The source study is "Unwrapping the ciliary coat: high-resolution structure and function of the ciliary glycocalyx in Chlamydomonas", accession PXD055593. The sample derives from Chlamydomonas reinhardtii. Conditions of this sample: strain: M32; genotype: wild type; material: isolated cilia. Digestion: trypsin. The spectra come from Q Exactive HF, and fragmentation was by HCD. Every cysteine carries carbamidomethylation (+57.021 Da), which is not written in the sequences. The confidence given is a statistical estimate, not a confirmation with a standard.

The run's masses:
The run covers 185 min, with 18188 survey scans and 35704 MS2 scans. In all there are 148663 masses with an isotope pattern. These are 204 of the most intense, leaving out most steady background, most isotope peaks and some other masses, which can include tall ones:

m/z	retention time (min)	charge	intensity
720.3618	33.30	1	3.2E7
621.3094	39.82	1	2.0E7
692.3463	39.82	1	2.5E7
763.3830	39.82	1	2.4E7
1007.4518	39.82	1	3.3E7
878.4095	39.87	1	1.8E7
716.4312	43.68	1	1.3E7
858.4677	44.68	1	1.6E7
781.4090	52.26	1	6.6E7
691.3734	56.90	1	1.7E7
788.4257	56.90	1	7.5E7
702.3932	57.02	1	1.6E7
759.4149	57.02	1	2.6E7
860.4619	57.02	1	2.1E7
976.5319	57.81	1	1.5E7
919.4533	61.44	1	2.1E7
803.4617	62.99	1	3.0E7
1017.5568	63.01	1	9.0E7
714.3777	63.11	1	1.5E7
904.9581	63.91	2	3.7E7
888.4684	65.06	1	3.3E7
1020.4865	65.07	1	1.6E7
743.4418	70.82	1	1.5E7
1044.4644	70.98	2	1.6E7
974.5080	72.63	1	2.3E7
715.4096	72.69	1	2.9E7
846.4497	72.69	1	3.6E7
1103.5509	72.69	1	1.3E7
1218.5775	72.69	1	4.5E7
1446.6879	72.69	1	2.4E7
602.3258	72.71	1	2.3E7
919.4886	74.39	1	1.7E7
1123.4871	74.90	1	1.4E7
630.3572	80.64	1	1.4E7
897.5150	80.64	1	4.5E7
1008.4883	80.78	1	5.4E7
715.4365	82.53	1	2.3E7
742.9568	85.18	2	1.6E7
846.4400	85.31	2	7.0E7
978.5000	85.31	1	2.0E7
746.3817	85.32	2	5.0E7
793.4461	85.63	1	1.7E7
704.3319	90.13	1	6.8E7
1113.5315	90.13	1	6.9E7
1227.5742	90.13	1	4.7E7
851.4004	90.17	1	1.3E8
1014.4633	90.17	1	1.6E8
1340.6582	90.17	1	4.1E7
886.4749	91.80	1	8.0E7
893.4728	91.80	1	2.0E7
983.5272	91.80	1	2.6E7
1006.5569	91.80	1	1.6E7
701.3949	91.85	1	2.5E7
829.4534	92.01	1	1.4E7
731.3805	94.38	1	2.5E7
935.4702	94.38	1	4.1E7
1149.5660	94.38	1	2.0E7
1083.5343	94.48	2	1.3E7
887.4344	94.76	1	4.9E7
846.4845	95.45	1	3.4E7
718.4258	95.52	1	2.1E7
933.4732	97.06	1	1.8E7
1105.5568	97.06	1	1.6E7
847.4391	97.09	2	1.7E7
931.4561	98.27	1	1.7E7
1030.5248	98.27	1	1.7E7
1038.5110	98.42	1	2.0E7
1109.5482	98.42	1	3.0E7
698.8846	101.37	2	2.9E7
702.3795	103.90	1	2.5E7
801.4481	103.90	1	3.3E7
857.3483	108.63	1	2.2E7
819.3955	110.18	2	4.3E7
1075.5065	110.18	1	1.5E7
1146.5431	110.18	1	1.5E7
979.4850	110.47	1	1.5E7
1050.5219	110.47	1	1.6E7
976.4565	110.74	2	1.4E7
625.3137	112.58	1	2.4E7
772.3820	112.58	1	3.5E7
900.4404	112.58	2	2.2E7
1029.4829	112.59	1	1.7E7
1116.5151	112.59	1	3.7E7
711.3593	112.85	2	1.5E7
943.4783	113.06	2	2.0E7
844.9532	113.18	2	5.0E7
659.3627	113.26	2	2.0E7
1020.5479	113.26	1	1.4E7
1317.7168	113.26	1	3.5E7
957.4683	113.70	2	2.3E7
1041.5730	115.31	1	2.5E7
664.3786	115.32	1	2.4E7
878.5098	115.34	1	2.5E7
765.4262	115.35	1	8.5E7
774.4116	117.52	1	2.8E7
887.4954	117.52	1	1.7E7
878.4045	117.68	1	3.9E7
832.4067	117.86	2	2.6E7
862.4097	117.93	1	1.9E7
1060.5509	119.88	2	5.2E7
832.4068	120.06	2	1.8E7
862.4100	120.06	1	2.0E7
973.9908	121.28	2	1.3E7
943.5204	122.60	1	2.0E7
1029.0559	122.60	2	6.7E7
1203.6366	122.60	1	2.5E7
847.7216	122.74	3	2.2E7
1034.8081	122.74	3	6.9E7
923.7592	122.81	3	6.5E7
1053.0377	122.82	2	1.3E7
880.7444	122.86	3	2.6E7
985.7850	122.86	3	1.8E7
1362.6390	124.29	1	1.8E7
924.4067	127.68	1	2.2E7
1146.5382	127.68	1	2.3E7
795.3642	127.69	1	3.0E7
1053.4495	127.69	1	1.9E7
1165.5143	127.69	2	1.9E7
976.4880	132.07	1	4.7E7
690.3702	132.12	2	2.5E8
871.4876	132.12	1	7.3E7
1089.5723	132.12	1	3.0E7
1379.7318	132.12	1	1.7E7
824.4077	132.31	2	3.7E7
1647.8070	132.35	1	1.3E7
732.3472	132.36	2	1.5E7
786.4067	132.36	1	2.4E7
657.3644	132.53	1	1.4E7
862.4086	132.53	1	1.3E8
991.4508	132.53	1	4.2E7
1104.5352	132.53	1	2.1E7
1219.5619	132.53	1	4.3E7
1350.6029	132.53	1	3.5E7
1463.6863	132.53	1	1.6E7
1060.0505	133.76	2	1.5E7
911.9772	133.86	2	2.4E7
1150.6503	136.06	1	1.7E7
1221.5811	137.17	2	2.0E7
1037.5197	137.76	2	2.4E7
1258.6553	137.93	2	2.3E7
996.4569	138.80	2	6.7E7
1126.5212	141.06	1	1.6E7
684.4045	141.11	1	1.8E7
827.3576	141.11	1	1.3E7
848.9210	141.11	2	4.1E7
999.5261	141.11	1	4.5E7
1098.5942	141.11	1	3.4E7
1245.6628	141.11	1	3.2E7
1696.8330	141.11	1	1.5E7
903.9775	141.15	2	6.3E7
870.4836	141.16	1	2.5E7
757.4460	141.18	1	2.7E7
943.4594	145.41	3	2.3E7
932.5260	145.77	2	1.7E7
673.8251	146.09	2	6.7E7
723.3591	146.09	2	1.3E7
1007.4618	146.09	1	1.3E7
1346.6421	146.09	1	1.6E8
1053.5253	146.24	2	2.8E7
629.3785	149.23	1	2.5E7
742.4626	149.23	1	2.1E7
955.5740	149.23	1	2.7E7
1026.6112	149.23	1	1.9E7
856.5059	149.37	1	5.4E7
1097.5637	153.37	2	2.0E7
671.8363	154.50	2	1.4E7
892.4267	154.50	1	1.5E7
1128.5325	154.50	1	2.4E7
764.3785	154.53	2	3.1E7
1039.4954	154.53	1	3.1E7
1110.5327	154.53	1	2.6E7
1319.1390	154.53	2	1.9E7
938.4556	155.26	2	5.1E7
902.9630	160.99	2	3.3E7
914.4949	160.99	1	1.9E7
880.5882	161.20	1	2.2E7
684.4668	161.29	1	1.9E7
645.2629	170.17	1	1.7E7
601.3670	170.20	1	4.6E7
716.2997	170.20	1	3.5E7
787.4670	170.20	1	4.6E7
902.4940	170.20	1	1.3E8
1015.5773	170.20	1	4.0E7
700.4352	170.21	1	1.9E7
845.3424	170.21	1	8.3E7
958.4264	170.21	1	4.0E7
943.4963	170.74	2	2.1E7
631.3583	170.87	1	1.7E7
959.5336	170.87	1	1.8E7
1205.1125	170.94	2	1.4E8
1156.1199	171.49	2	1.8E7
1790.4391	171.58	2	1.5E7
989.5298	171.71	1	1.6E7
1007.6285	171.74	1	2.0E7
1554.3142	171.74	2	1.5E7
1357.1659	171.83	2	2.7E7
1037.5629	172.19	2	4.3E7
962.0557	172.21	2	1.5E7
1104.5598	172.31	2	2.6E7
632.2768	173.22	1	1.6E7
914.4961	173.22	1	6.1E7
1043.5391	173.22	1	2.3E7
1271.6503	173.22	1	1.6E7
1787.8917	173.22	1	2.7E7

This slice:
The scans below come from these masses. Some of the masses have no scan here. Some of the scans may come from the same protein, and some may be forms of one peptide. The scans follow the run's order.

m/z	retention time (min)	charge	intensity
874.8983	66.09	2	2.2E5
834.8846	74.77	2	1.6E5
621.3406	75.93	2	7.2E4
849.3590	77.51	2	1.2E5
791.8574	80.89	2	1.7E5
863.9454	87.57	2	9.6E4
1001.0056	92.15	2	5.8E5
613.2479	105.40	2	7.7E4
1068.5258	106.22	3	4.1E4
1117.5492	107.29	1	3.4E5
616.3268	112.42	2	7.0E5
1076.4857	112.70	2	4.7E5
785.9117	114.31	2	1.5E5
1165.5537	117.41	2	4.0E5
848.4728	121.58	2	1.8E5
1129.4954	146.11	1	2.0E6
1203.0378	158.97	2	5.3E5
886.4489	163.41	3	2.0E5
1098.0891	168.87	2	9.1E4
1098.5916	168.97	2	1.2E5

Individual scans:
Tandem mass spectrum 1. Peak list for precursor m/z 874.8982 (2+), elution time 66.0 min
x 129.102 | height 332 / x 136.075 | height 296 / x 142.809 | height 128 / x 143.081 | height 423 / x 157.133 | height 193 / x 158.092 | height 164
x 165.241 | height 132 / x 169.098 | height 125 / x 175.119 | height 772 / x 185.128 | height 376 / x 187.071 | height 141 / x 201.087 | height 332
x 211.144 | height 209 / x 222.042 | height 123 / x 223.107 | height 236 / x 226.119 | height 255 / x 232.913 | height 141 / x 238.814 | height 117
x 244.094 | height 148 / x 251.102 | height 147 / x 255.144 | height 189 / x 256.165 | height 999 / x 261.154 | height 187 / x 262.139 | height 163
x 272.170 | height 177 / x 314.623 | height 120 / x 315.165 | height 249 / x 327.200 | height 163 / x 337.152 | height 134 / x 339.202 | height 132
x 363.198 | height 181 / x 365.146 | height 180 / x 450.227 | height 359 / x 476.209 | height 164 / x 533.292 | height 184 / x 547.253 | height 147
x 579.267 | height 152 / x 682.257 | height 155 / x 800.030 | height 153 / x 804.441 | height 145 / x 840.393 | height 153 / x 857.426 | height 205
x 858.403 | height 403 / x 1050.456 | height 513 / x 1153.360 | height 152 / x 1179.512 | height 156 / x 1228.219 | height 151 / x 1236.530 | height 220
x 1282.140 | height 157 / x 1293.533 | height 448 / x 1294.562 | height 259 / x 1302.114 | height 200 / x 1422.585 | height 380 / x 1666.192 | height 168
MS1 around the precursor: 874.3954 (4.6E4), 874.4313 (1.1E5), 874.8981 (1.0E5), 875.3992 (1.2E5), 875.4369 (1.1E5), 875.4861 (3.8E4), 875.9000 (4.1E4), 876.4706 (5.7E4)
Match: AALAEGGEGGGNWESSTR
Confidence: 0.99
Protein: Uncharacterized protein (CHLRE_10g458600v5, A0A2K3DBQ1)
Peak identities:
* 175.119 = y1
* 363.198 = y3
* 450.227 = y4
* 579.267 = y5
* 1050.456 = y10
* 1179.512 = y11
* 1236.530 = y12
* 1293.533 = y13
* 1422.585 = y14
* 143.081 = b2
* 256.165 = b3
* 327.200 = b4
* 158.092 = y1-NH3
* 244.094 = int. EGG

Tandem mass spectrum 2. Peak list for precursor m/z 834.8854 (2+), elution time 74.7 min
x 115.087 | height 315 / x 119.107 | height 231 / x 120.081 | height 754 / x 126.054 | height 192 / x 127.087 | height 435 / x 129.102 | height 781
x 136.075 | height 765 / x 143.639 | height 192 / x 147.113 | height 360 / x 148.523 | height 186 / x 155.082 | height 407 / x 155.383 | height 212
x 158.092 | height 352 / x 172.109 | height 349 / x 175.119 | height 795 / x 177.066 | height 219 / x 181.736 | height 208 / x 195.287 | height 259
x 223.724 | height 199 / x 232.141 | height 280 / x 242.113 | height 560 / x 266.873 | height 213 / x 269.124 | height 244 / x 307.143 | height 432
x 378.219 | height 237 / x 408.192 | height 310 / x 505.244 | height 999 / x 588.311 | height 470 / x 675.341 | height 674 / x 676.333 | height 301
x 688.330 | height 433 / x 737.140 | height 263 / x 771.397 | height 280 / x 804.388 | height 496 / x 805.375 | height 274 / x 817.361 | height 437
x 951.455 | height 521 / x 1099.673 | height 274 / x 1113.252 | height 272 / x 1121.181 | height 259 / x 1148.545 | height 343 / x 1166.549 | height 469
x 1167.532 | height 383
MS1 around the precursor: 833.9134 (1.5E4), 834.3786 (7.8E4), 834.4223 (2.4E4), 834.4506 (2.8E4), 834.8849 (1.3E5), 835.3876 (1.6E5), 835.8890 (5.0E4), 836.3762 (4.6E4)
Match: FGGPGSSQFESPTSAGR
Confidence: 0.90
Protein: Cyclic nucleotide-binding domain-containing protein (CHLRE_01g069837v5, A0A2K3E8I9)
Peak identities:
* 175.119 = y1
* 232.141 = y2
* 588.311 = y6
* 675.341 = y7
* 804.388 = y8
* 951.455 = y9
* 1166.549 = y11
* 158.092 = y1-NH3
* 1148.545 = y11-H2O
* 242.113 = int. PGS
* 269.124 = int. GGPG
* 120.081 = immonium F

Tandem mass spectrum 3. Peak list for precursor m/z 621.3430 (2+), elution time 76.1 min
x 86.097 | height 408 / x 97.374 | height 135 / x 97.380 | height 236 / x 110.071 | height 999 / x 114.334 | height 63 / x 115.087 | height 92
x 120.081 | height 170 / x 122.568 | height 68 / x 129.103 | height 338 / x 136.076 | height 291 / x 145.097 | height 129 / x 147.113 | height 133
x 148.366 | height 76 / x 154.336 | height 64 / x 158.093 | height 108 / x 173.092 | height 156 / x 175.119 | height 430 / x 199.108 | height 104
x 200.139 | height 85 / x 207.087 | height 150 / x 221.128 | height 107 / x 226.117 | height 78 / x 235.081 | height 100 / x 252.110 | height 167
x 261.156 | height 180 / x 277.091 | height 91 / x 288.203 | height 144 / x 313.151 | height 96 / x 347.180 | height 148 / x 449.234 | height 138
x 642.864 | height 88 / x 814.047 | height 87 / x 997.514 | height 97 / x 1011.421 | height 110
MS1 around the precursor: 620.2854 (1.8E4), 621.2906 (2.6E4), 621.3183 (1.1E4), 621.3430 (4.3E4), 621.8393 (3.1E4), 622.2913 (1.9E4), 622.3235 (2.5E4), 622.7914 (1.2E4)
Match: no peptide assigned

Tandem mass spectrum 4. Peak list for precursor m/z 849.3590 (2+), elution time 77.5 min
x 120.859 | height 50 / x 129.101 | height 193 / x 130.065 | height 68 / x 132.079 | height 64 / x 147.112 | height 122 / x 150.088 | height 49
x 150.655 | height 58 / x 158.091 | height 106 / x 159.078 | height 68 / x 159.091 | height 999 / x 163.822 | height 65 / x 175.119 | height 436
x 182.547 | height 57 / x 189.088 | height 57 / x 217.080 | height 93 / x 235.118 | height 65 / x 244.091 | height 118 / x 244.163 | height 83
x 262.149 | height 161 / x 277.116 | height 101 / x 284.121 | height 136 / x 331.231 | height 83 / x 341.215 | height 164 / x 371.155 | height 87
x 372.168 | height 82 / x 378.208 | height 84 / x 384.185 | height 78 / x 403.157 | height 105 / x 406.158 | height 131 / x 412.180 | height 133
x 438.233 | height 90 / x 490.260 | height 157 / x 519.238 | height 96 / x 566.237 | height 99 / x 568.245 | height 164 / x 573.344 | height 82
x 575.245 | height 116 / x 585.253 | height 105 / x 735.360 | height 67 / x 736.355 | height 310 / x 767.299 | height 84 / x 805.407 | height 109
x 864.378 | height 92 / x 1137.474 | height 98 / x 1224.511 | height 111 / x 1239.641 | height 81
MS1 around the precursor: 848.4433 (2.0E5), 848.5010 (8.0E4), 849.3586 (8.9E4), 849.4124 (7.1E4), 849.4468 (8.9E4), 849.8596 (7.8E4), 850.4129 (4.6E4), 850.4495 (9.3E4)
Match: SEWASSGEGMADVESR
Confidence: 0.99
Protein: Uncharacterized protein (CHLRE_07g325751v5, A0A2K3DJH0)
Peak identities:
* 175.119 = y1
* 262.149 = y2
* 490.260 = y4
* 864.378 = y8
* 1137.474 = y11
* 1224.511 = y12
* 217.080 = b2
* 403.157 = b3
* 158.091 = y1-NH3
* 189.088 = a2
* 244.091 = int. GEG
* 159.091 = immonium W

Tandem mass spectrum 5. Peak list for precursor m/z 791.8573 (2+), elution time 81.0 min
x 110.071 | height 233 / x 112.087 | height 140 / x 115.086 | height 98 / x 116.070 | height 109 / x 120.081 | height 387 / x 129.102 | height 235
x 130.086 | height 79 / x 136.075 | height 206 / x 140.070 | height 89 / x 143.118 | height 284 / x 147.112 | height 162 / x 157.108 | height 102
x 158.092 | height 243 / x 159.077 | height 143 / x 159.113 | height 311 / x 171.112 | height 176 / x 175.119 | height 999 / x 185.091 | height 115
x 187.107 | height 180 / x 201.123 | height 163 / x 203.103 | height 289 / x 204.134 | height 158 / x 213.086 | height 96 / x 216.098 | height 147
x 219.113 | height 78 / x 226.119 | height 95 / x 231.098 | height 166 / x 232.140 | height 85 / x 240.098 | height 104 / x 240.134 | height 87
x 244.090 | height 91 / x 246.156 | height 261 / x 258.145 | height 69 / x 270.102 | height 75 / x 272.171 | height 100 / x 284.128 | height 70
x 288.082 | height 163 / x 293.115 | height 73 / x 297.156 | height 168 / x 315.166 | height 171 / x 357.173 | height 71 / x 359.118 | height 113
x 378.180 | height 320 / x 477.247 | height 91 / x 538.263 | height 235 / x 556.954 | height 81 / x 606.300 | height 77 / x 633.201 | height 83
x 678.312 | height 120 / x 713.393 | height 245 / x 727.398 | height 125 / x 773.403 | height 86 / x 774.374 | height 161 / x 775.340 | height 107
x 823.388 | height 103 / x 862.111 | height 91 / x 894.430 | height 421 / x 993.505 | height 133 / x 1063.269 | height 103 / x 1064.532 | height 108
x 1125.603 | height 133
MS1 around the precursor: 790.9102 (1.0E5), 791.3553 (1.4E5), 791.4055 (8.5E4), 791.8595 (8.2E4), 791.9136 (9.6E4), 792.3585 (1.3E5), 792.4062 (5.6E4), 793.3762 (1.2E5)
Match: TEDGDAVAGLDYEAR picked at isotope +1
Confidence: 0.99
Protein: Calx-beta domain-containing protein (CHLRE_11g479600v5, A0A2K3D8M1)
Peak identities:
* 175.119 = y1
* 246.156 = y2
* 538.263 = y4
* 823.388 = y7
* 894.430 = y8
* 993.505 = y9
* 1064.532 = y10
* 231.098 = b2
* 157.108 = y1-H2O
* 158.092 = y1-NH3
* 213.086 = b2-H2O
* 203.103 = a2
* 244.090 = int. GDA
* 288.082 = int. DGD
* 359.118 = int. DGDA
* 112.087 = immonium R-NH3
* 136.075 = immonium Y

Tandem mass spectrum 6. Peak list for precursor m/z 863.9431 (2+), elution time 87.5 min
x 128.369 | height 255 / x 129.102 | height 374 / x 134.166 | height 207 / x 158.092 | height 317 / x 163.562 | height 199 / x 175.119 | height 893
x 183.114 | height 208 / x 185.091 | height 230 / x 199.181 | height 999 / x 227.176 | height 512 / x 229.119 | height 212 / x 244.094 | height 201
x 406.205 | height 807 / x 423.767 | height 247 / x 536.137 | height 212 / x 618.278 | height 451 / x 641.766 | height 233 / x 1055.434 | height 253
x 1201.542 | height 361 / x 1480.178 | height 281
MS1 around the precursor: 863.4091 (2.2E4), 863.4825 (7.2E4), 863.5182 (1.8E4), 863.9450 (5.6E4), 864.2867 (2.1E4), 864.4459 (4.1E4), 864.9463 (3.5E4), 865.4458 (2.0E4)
Match: LLLDAGANVNQPDSSGR
Confidence: 0.90
Protein: Uncharacterized protein (CHLRE_03g177550v5, A0A2K3DXI5)
Peak identities:
* 175.119 = y1
* 406.205 = y4
* 618.278 = y6
* 1201.542 = y12
* 227.176 = b2
* 158.092 = y1-NH3
* 199.181 = a2
* 229.119 = int. LD
* 244.094 = int. DAG

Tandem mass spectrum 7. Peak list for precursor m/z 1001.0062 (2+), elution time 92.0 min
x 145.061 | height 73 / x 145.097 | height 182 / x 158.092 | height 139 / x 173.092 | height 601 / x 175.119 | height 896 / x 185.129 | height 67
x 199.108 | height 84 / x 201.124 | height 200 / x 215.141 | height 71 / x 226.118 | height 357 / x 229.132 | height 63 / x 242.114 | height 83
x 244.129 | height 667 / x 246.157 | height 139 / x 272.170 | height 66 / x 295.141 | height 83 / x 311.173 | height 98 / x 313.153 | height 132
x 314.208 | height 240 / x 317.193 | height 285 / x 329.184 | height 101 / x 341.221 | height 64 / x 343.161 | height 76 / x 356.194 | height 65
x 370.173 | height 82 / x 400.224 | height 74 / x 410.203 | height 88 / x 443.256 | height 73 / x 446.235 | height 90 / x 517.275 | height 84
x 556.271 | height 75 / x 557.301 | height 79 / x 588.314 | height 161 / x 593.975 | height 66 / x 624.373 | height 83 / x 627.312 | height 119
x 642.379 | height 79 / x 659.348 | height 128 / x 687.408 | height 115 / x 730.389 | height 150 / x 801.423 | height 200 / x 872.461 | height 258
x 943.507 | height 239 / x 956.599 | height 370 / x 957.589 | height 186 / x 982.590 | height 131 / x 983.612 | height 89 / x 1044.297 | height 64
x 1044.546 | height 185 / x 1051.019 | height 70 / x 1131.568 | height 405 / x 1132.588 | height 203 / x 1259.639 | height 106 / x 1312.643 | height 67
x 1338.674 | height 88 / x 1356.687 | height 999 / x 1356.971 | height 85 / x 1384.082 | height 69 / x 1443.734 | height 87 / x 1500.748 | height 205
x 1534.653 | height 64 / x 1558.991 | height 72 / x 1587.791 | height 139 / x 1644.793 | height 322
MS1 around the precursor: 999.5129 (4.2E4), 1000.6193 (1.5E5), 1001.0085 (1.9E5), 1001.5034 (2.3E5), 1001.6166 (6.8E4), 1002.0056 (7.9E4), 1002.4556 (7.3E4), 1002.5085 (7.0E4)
Match: TAALGSGSPQSTAAAAAAAEAAR
Confidence: 0.99
Protein: Uncharacterized protein (CHLRE_10g458600v5, A0A2K3DBQ1)
Peak identities:
* 175.119 = y1
* 246.157 = y2
* 317.193 = y3
* 446.235 = y4
* 517.275 = y5
* 588.314 = y6
* 659.348 = y7
* 730.389 = y8
* 801.423 = y9
* 872.461 = y10
* 943.507 = y11
* 1044.546 = y12
* 1131.568 = y13
* 1259.639 = y14
* 1356.687 = y15
* 1443.734 = y16
* 1500.748 = y17
* 1587.791 = y18
* 1644.793 = y19
* 173.092 = b2
* 244.129 = b3
* 158.092 = y1-NH3
* 229.132 = y2-NH3
* 1338.674 = y15-H2O
* 226.118 = b3-H2O
* 627.312 = b8-H2O
* 145.097 = a2
* 145.061 = int. GS
* 185.129 = int. AL
* 242.114 = int. GSP
* 295.141 = int. SPQ-H2O
* 313.153 = int. SPQ
* 329.184 = int. ALGS
* 343.161 = int. AAAE
* 370.173 = int. GSPQ
* 556.271 = int. PQSTAA

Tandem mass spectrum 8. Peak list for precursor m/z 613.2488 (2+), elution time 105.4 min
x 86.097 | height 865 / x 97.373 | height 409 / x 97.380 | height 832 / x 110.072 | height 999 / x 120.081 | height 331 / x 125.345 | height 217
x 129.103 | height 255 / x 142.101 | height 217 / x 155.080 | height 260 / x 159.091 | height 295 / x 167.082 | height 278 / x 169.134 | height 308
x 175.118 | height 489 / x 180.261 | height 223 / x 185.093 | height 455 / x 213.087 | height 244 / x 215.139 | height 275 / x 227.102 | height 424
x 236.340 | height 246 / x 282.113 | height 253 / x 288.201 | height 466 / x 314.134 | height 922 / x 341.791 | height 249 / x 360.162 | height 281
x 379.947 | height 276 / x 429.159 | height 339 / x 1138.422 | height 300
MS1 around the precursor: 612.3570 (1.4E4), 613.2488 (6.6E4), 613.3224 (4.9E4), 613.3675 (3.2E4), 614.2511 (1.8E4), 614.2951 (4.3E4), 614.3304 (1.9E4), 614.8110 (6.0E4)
Match: DPTDDM(+15.99)TVCR
Confidence: 0.35
Protein: RAP domain-containing protein (CHLRE_15g638304v5, A0A2K3CWT3), if the peptide is right
Peak identities:
* 175.118 = y1
* 213.087 = b2
* 314.134 = b3
* 429.159 = b4
* 185.093 = a2

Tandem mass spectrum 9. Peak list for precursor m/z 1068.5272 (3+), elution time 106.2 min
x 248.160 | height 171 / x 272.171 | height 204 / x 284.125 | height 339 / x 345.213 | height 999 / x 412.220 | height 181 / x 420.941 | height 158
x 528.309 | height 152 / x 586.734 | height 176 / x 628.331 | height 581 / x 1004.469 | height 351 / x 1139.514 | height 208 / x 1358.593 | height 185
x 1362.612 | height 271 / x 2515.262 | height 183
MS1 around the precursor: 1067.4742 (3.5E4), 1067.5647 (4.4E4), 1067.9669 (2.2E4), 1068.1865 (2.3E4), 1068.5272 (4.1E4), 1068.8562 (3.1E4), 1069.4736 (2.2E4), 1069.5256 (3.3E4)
Match: LPGAHGEGGDTELQLGSGGHAYGDVVVPADPTK picked at isotope +2
Confidence: 0.60
Protein: Calx-beta domain-containing protein (CHLRE_11g479600v5, A0A2K3D8M1), if the peptide is right
Peak identities:
* 248.160 = y2
* 345.213 = y3
* 628.331 = y6
* 1362.612 = b14
* 284.125 = int. PAD

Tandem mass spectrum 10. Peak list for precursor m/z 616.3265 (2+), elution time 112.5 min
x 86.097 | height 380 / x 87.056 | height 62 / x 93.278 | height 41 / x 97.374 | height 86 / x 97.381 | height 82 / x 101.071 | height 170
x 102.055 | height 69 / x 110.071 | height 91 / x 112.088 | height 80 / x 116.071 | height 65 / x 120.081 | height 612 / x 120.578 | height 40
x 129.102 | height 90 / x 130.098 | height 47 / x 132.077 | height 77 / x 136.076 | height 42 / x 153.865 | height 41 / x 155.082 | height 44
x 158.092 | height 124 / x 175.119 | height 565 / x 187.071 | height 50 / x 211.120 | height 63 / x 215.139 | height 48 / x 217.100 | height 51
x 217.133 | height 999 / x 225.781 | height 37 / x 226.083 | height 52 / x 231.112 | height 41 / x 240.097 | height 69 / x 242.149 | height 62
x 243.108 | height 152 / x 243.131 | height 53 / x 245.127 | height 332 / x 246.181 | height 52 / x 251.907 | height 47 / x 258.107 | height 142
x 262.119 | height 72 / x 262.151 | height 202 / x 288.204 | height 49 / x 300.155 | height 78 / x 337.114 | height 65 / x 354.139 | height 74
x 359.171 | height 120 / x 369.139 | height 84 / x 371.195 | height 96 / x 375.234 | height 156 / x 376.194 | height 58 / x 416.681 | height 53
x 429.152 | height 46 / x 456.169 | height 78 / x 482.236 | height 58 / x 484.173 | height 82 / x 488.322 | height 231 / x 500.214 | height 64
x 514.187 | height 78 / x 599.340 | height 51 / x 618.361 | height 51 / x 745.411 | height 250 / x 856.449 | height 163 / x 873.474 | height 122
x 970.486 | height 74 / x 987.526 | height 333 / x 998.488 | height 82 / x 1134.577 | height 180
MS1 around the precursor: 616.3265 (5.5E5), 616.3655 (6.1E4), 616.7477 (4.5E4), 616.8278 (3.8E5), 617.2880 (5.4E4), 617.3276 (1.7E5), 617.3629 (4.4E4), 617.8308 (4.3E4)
Match: PFNQQEILSR
Confidence: 0.99
Protein: Uncharacterized protein (CHLRE_07g325751v5, A0A2K3DJH0)
Peak identities:
* 175.119 = y1
* 262.151 = y2
* 375.234 = y3
* 488.322 = y4
* 745.411 = y6
* 873.474 = y7
* 987.526 = y8
* 1134.577 = y9
* 245.127 = b2
* 359.171 = b3
* 970.486 = b8
* 158.092 = y1-NH3
* 599.340 = y5-H2O
* 856.449 = y7-NH3
* 217.133 = a2
* 215.139 = int. EI-CO
* 240.097 = int. QE-H2O
* 243.108 = int. NQ
* 243.131 = int. EI
* 258.107 = int. QE
* 262.119 = int. FN
* 86.097 = immonium L/I
* 87.056 = immonium N
* 101.071 = immonium Q
* 102.055 = immonium E
* 112.088 = immonium R-NH3
* 120.081 = immonium F

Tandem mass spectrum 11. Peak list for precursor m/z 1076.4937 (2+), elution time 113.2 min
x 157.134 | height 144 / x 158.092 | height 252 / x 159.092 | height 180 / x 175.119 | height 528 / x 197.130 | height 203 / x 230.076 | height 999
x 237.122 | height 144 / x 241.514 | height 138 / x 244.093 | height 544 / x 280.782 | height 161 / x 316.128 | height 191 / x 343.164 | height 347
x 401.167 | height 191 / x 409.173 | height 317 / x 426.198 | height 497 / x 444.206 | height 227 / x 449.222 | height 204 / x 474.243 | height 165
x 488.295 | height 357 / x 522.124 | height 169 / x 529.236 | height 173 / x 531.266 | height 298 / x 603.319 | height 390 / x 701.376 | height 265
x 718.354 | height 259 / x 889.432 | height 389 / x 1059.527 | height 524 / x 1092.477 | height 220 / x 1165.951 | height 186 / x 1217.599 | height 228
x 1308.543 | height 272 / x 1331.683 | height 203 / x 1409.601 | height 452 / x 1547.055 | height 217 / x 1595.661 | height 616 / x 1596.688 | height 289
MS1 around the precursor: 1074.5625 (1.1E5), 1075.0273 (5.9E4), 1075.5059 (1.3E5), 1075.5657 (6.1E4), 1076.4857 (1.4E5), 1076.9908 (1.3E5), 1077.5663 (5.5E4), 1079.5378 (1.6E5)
Match: AGDLDDYANGTGLGMGLGGGQGR
Confidence: 0.90
Protein: Uncharacterized protein (CHLRE_07g325751v5, A0A2K3DJH0)
Peak identities:
* 175.119 = y1
* 474.243 = y5
* 531.266 = y6
* 701.376 = y8
* 889.432 = y10
* 1059.527 = y12
* 1217.599 = y14
* 244.093 = b3
* 158.092 = y1-NH3
* 401.167 = int. GDLD
Another precursor seems to contribute: DNLTLWTSEMQDDDKNRA [z=2] - b2 230.076, b3 343.164, b4 444.206, y4 488.295, y5 603.319, y6 718.354, y9 1092.477, y11 1308.543, y12 1409.601

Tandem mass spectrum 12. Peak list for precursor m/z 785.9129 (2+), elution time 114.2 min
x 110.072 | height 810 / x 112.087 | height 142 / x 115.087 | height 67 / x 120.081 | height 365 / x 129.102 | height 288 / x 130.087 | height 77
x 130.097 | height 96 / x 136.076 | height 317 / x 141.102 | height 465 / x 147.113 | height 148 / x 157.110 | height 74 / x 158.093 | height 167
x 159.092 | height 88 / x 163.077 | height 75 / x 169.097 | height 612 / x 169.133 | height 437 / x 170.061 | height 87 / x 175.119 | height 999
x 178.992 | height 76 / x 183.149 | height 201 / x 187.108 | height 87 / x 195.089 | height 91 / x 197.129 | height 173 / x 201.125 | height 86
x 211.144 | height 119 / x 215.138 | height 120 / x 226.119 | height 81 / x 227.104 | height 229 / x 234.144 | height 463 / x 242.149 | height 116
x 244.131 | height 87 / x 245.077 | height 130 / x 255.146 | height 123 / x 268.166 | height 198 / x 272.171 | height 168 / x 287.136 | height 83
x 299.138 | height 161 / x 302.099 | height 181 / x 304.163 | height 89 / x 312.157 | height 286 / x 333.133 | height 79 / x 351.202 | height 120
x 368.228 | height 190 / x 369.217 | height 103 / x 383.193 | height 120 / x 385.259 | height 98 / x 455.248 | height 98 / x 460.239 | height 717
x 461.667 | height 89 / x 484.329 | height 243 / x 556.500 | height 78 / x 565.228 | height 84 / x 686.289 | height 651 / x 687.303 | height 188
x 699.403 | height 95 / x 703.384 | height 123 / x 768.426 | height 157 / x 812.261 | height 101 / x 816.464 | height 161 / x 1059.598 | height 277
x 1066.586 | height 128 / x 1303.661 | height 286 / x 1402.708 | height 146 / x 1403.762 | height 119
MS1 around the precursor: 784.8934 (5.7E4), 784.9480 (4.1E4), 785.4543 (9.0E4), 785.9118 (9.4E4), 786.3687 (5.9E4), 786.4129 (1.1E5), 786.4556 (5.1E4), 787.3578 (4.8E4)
Match: APVDEGSVLSQALER
Confidence: 0.99
Protein: EF-hand domain-containing protein (CHLRE_06g306750v5, A0A2K3DRE3)
Peak identities:
* 175.119 = y1
* 304.163 = y2
* 703.384 = y6
* 816.464 = y7
* 1059.598 = y10
* 1303.661 = y12
* 1402.708 = y13
* 169.097 = b2
* 268.166 = b3
* 383.193 = b4
* 157.110 = y1-H2O
* 158.093 = y1-NH3
* 287.136 = y2-NH3
* 141.102 = a2
* 226.119 = int. GSV-H2O
* 244.131 = int. GSV
* 302.099 = int. DEG
* 312.157 = int. PVD
* 112.087 = immonium R-NH3

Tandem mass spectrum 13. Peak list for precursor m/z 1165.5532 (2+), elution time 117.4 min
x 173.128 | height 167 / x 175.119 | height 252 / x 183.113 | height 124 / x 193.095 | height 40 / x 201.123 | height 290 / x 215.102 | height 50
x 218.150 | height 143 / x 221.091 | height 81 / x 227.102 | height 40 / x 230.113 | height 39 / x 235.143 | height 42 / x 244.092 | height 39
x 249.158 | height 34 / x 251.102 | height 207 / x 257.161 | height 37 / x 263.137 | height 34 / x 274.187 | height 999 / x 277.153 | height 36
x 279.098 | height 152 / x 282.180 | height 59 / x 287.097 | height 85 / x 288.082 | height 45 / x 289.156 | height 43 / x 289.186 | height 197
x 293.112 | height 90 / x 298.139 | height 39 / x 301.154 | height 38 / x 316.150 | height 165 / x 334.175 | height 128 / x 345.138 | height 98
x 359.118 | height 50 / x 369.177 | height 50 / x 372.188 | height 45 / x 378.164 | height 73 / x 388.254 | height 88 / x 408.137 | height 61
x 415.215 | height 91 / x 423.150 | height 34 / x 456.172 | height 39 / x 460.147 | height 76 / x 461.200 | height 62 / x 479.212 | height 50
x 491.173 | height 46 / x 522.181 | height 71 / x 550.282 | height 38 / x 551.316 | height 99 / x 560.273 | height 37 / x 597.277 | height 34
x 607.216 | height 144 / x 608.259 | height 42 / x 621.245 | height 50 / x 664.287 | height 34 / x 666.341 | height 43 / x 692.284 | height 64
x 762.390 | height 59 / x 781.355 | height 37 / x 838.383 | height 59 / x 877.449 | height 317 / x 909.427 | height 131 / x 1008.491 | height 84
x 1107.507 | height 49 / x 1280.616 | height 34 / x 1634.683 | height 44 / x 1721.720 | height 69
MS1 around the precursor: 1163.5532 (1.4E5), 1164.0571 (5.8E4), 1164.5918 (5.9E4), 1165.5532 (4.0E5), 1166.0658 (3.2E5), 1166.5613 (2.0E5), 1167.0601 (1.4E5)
Match: VTVDYETQDLSAVAGDDYVAAK
Confidence: 0.90
Protein: Calx-beta domain-containing protein (CHLRE_11g479600v5, A0A2K3D8M1)
Peak identities:
* 218.150 = y2
* 289.186 = y3
* 388.254 = y4
* 551.316 = y5
* 666.341 = y6
* 781.355 = y7
* 838.383 = y8
* 909.427 = y9
* 1008.491 = y10
* 201.123 = b2
* 415.215 = b4
* 1107.507 = y21-NH3++
* 183.113 = b2-H2O
* 282.180 = b3-H2O
* 560.273 = b5-H2O
* 173.128 = a2
* 244.092 = int. AGD
* 288.082 = int. GDD
* 298.139 = int. TVD-H2O
* 316.150 = int. TVD
* 334.175 = int. YVA
* 345.138 = int. TQD
* 359.118 = int. AGDD
* 378.164 = int. VDY
* 408.137 = int. DYE
* 479.212 = int. TVDY

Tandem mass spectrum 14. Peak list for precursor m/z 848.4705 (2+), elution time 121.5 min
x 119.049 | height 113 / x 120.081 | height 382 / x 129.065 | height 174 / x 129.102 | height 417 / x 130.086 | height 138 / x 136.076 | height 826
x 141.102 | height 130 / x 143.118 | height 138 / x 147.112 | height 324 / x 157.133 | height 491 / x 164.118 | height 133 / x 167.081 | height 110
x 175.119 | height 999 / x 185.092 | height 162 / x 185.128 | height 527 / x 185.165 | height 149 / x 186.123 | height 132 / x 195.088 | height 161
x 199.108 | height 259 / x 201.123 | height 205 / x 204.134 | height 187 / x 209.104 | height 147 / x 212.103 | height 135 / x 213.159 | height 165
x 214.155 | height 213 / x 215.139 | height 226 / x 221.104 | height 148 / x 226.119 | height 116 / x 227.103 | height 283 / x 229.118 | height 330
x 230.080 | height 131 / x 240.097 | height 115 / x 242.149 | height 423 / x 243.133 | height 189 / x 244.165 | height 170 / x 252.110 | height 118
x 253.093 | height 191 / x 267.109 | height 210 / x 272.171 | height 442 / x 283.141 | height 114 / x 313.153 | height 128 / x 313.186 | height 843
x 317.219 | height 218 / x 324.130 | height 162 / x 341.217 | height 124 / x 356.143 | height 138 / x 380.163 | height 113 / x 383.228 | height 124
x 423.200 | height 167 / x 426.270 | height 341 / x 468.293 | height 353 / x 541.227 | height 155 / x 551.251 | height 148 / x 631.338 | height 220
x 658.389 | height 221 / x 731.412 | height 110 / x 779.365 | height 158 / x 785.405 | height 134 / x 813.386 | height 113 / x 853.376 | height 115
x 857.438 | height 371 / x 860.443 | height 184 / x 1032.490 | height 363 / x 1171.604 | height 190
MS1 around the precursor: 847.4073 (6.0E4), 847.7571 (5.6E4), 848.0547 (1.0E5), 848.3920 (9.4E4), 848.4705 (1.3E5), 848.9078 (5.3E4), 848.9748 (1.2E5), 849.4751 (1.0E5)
Match: ALQLVLSNPEGGAELGK
Confidence: 0.99
Protein: Calx-beta domain-containing protein (CHLRE_11g479600v5, A0A2K3D8M1)
Peak identities:
* 147.112 = y1
* 204.134 = y2
* 317.219 = y3
* 631.338 = y7
* 857.438 = y9
* 1171.604 = y12
* 185.128 = b2
* 313.186 = b3
* 426.270 = b4
* 129.102 = y1-H2O
* 130.086 = y1-NH3
* 186.123 = y2-H2O
* 157.133 = a2
* 341.217 = int. QLV
* 541.227 = int. PEGGAE

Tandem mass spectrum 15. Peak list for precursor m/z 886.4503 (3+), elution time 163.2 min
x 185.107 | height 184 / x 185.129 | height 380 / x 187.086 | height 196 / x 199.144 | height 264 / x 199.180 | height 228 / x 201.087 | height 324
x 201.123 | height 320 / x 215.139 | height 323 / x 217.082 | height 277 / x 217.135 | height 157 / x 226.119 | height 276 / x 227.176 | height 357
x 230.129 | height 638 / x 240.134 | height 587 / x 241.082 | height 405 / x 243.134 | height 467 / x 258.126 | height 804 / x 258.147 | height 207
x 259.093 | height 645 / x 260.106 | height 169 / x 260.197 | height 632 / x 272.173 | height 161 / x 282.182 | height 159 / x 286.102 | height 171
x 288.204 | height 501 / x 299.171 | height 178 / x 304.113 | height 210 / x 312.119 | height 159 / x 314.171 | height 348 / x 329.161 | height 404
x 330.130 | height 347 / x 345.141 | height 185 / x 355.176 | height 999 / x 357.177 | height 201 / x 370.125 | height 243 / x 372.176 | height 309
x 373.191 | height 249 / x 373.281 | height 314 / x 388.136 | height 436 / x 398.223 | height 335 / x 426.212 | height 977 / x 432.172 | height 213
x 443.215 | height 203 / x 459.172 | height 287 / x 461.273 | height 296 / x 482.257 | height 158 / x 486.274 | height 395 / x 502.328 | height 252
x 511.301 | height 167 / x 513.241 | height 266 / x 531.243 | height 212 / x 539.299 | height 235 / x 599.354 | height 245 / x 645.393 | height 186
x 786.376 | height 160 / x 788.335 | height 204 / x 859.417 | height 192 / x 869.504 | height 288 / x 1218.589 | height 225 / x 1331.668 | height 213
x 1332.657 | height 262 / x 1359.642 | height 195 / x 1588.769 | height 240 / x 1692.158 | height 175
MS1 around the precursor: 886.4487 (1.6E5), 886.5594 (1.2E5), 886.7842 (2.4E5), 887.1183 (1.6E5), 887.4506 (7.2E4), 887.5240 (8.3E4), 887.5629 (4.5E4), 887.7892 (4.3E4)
Match: PAWALSSEQVEKLEEAEEEELLK
Confidence: 0.90
Protein: Uncharacterized protein (CHLRE_10g458600v5, A0A2K3DBQ1)
Peak identities:
* 260.197 = y2
* 373.281 = y3
* 502.328 = y4
* 1218.589 = y10
* 1331.668 = y11
* 1588.769 = y13
* 355.176 = b3
* 426.212 = b4
* 539.299 = b5
* 786.376 = y13-NH3++
* 511.301 = a5
* 286.102 = int. SSE-H2O
* 304.113 = int. SSE
* 312.119 = int. EEA-H2O
* 329.161 = int. AWA
* 330.130 = int. EEA
* 345.141 = int. SEQ
* 357.177 = int. EQV
* 370.125 = int. EEE-H2O
* 372.176 = int. LEE
* 388.136 = int. EEE
* 432.172 = int. SSEQ
* 443.215 = int. LEEA
* 459.172 = int. EEAE

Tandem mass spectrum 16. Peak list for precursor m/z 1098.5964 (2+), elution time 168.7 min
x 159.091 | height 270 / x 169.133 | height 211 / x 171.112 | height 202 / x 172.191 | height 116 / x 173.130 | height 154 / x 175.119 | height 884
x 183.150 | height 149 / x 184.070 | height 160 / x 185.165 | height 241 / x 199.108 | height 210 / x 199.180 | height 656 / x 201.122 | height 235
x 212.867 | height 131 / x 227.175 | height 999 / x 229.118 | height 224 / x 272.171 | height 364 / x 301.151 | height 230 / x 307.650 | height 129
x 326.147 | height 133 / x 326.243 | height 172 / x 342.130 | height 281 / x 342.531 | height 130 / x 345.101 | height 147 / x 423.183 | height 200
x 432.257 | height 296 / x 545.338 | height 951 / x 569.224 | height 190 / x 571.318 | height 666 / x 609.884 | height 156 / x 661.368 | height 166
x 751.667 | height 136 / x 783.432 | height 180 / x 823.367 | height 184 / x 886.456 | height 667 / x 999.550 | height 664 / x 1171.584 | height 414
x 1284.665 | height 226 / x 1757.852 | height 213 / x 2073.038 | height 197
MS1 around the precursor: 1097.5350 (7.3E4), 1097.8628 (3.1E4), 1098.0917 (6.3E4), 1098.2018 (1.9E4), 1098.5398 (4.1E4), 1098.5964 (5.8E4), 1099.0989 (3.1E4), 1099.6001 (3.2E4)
Match: LLVLDDNQLGDLPEDIGSLR picked at isotope +1
Confidence: 0.95
Protein: Disease resistance R13L4/SHOC-2-like LRR domain-containing protein (CHLRE_12g503600v5, A0A2K3D326)
Peak identities:
* 175.119 = y1
* 432.257 = y4
* 545.338 = y5
* 886.456 = y8
* 999.550 = y9
* 1171.584 = y11
* 1284.665 = y12
* 227.175 = b2
* 326.243 = b3
* 783.432 = b7
* 199.180 = a2
* 171.112 = int. LG
* 173.130 = int. SL-CO
* 201.122 = int. SL
* 229.118 = int. LD
* 342.130 = int. PED
* 345.101 = int. DDN

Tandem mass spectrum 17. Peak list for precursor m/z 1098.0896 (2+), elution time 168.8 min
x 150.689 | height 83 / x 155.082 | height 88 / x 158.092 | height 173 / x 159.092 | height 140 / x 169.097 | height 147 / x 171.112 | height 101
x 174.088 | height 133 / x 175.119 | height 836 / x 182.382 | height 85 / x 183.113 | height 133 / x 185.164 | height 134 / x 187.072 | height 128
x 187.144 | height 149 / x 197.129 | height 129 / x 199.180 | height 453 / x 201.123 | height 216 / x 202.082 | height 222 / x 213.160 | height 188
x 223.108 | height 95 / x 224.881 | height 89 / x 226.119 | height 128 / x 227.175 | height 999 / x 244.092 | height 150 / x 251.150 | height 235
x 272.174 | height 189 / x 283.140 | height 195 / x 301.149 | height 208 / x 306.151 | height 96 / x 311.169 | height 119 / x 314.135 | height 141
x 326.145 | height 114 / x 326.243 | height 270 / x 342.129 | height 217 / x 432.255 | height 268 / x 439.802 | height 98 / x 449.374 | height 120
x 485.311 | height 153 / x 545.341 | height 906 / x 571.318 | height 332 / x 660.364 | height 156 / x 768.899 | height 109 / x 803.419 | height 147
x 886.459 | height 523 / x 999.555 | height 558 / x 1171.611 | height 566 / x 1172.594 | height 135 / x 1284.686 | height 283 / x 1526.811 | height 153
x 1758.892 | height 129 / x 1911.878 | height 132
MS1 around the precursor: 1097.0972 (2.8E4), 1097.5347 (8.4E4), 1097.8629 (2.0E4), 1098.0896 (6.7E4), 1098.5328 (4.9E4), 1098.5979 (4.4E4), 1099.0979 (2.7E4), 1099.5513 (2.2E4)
Match: LLVLDDNQLGDLPEDIGSLR
Confidence: 0.99
Protein: Disease resistance R13L4/SHOC-2-like LRR domain-containing protein (CHLRE_12g503600v5, A0A2K3D326)
Peak identities:
* 175.119 = y1
* 432.255 = y4
* 545.341 = y5
* 660.364 = y6
* 886.459 = y8
* 999.555 = y9
* 1171.611 = y11
* 1284.686 = y12
* 1526.811 = y14
* 227.175 = b2
* 326.243 = b3
* 158.092 = y1-NH3
* 199.180 = a2
* 171.112 = int. LG
* 183.113 = int. SL-H2O
* 185.164 = int. LV-CO
* 201.123 = int. SL
* 213.160 = int. LV
* 342.129 = int. PED

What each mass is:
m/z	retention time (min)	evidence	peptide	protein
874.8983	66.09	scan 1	AALAEGGEGGGNWESSTR	Uncharacterized protein (A0A2K3DBQ1)
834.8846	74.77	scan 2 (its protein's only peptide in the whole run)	FGGPGSSQFESPTSAGR	Cyclic nucleotide-binding domain-containing protein (A0A2K3E8I9) (rests on one peptide)
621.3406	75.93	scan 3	not assigned	-
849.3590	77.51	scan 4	SEWASSGEGMADVESR	Uncharacterized protein (A0A2K3DJH0)
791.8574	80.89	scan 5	TEDGDAVAGLDYEAR picked at isotope +1	Calx-beta domain-containing protein (A0A2K3D8M1)
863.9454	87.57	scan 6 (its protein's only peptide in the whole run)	LLLDAGANVNQPDSSGR	Uncharacterized protein (A0A2K3DXI5) (rests on one peptide)
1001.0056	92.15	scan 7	TAALGSGSPQSTAAAAAAAEAAR	Uncharacterized protein (A0A2K3DBQ1)
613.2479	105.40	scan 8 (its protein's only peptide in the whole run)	DPTDDM(+15.99)TVCR (only a guess)	RAP domain-containing protein (A0A2K3CWT3), if the peptide is right (rests on one peptide)
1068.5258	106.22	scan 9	LPGAHGEGGDTELQLGSGGHAYGDVVVPADPTK picked at isotope +2 (uncertain)	Calx-beta domain-containing protein (A0A2K3D8M1), if the peptide is right
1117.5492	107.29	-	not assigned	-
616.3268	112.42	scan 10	PFNQQEILSR	Uncharacterized protein (A0A2K3DJH0)
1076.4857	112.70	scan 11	AGDLDDYANGTGLGMGLGGGQGR	Uncharacterized protein (A0A2K3DJH0)
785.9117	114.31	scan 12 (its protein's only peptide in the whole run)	APVDEGSVLSQALER	EF-hand domain-containing protein (A0A2K3DRE3) (rests on one peptide)
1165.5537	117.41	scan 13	VTVDYETQDLSAVAGDDYVAAK	Calx-beta domain-containing protein (A0A2K3D8M1)
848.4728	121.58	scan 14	ALQLVLSNPEGGAELGK	Calx-beta domain-containing protein (A0A2K3D8M1)
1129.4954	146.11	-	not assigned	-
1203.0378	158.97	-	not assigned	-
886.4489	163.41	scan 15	PAWALSSEQVEKLEEAEEEELLK	Uncharacterized protein (A0A2K3DBQ1)
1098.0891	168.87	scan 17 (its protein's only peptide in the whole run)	LLVLDDNQLGDLPEDIGSLR	Disease resistance R13L4/SHOC-2-like LRR domain-containing protein (A0A2K3D326) (rests on one peptide)
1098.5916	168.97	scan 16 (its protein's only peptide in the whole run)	LLVLDDNQLGDLPEDIGSLR picked at isotope +1	Disease resistance R13L4/SHOC-2-like LRR domain-containing protein (A0A2K3D326) (rests on one peptide)

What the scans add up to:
- Scans 1, 7 and 15: 3 peptides of Uncharacterized protein (CHLRE_10g458600v5, A0A2K3DBQ1). These scans cover residues 128-150, 251-273 and 382-399 of its 458 residues.
- Scans 4, 10 and 11: 3 peptides of Uncharacterized protein (CHLRE_07g325751v5, A0A2K3DJH0). These scans cover residues 94-103, 119-134 and 698-720 of its 754 residues.
- Scans 5, 13 and 14: 3 peptides of Calx-beta domain-containing protein (CHLRE_11g479600v5, A0A2K3D8M1). These scans cover residues 335-349, 449-470 and 499-515 of its 796 residues. Scan 9 may belong here too.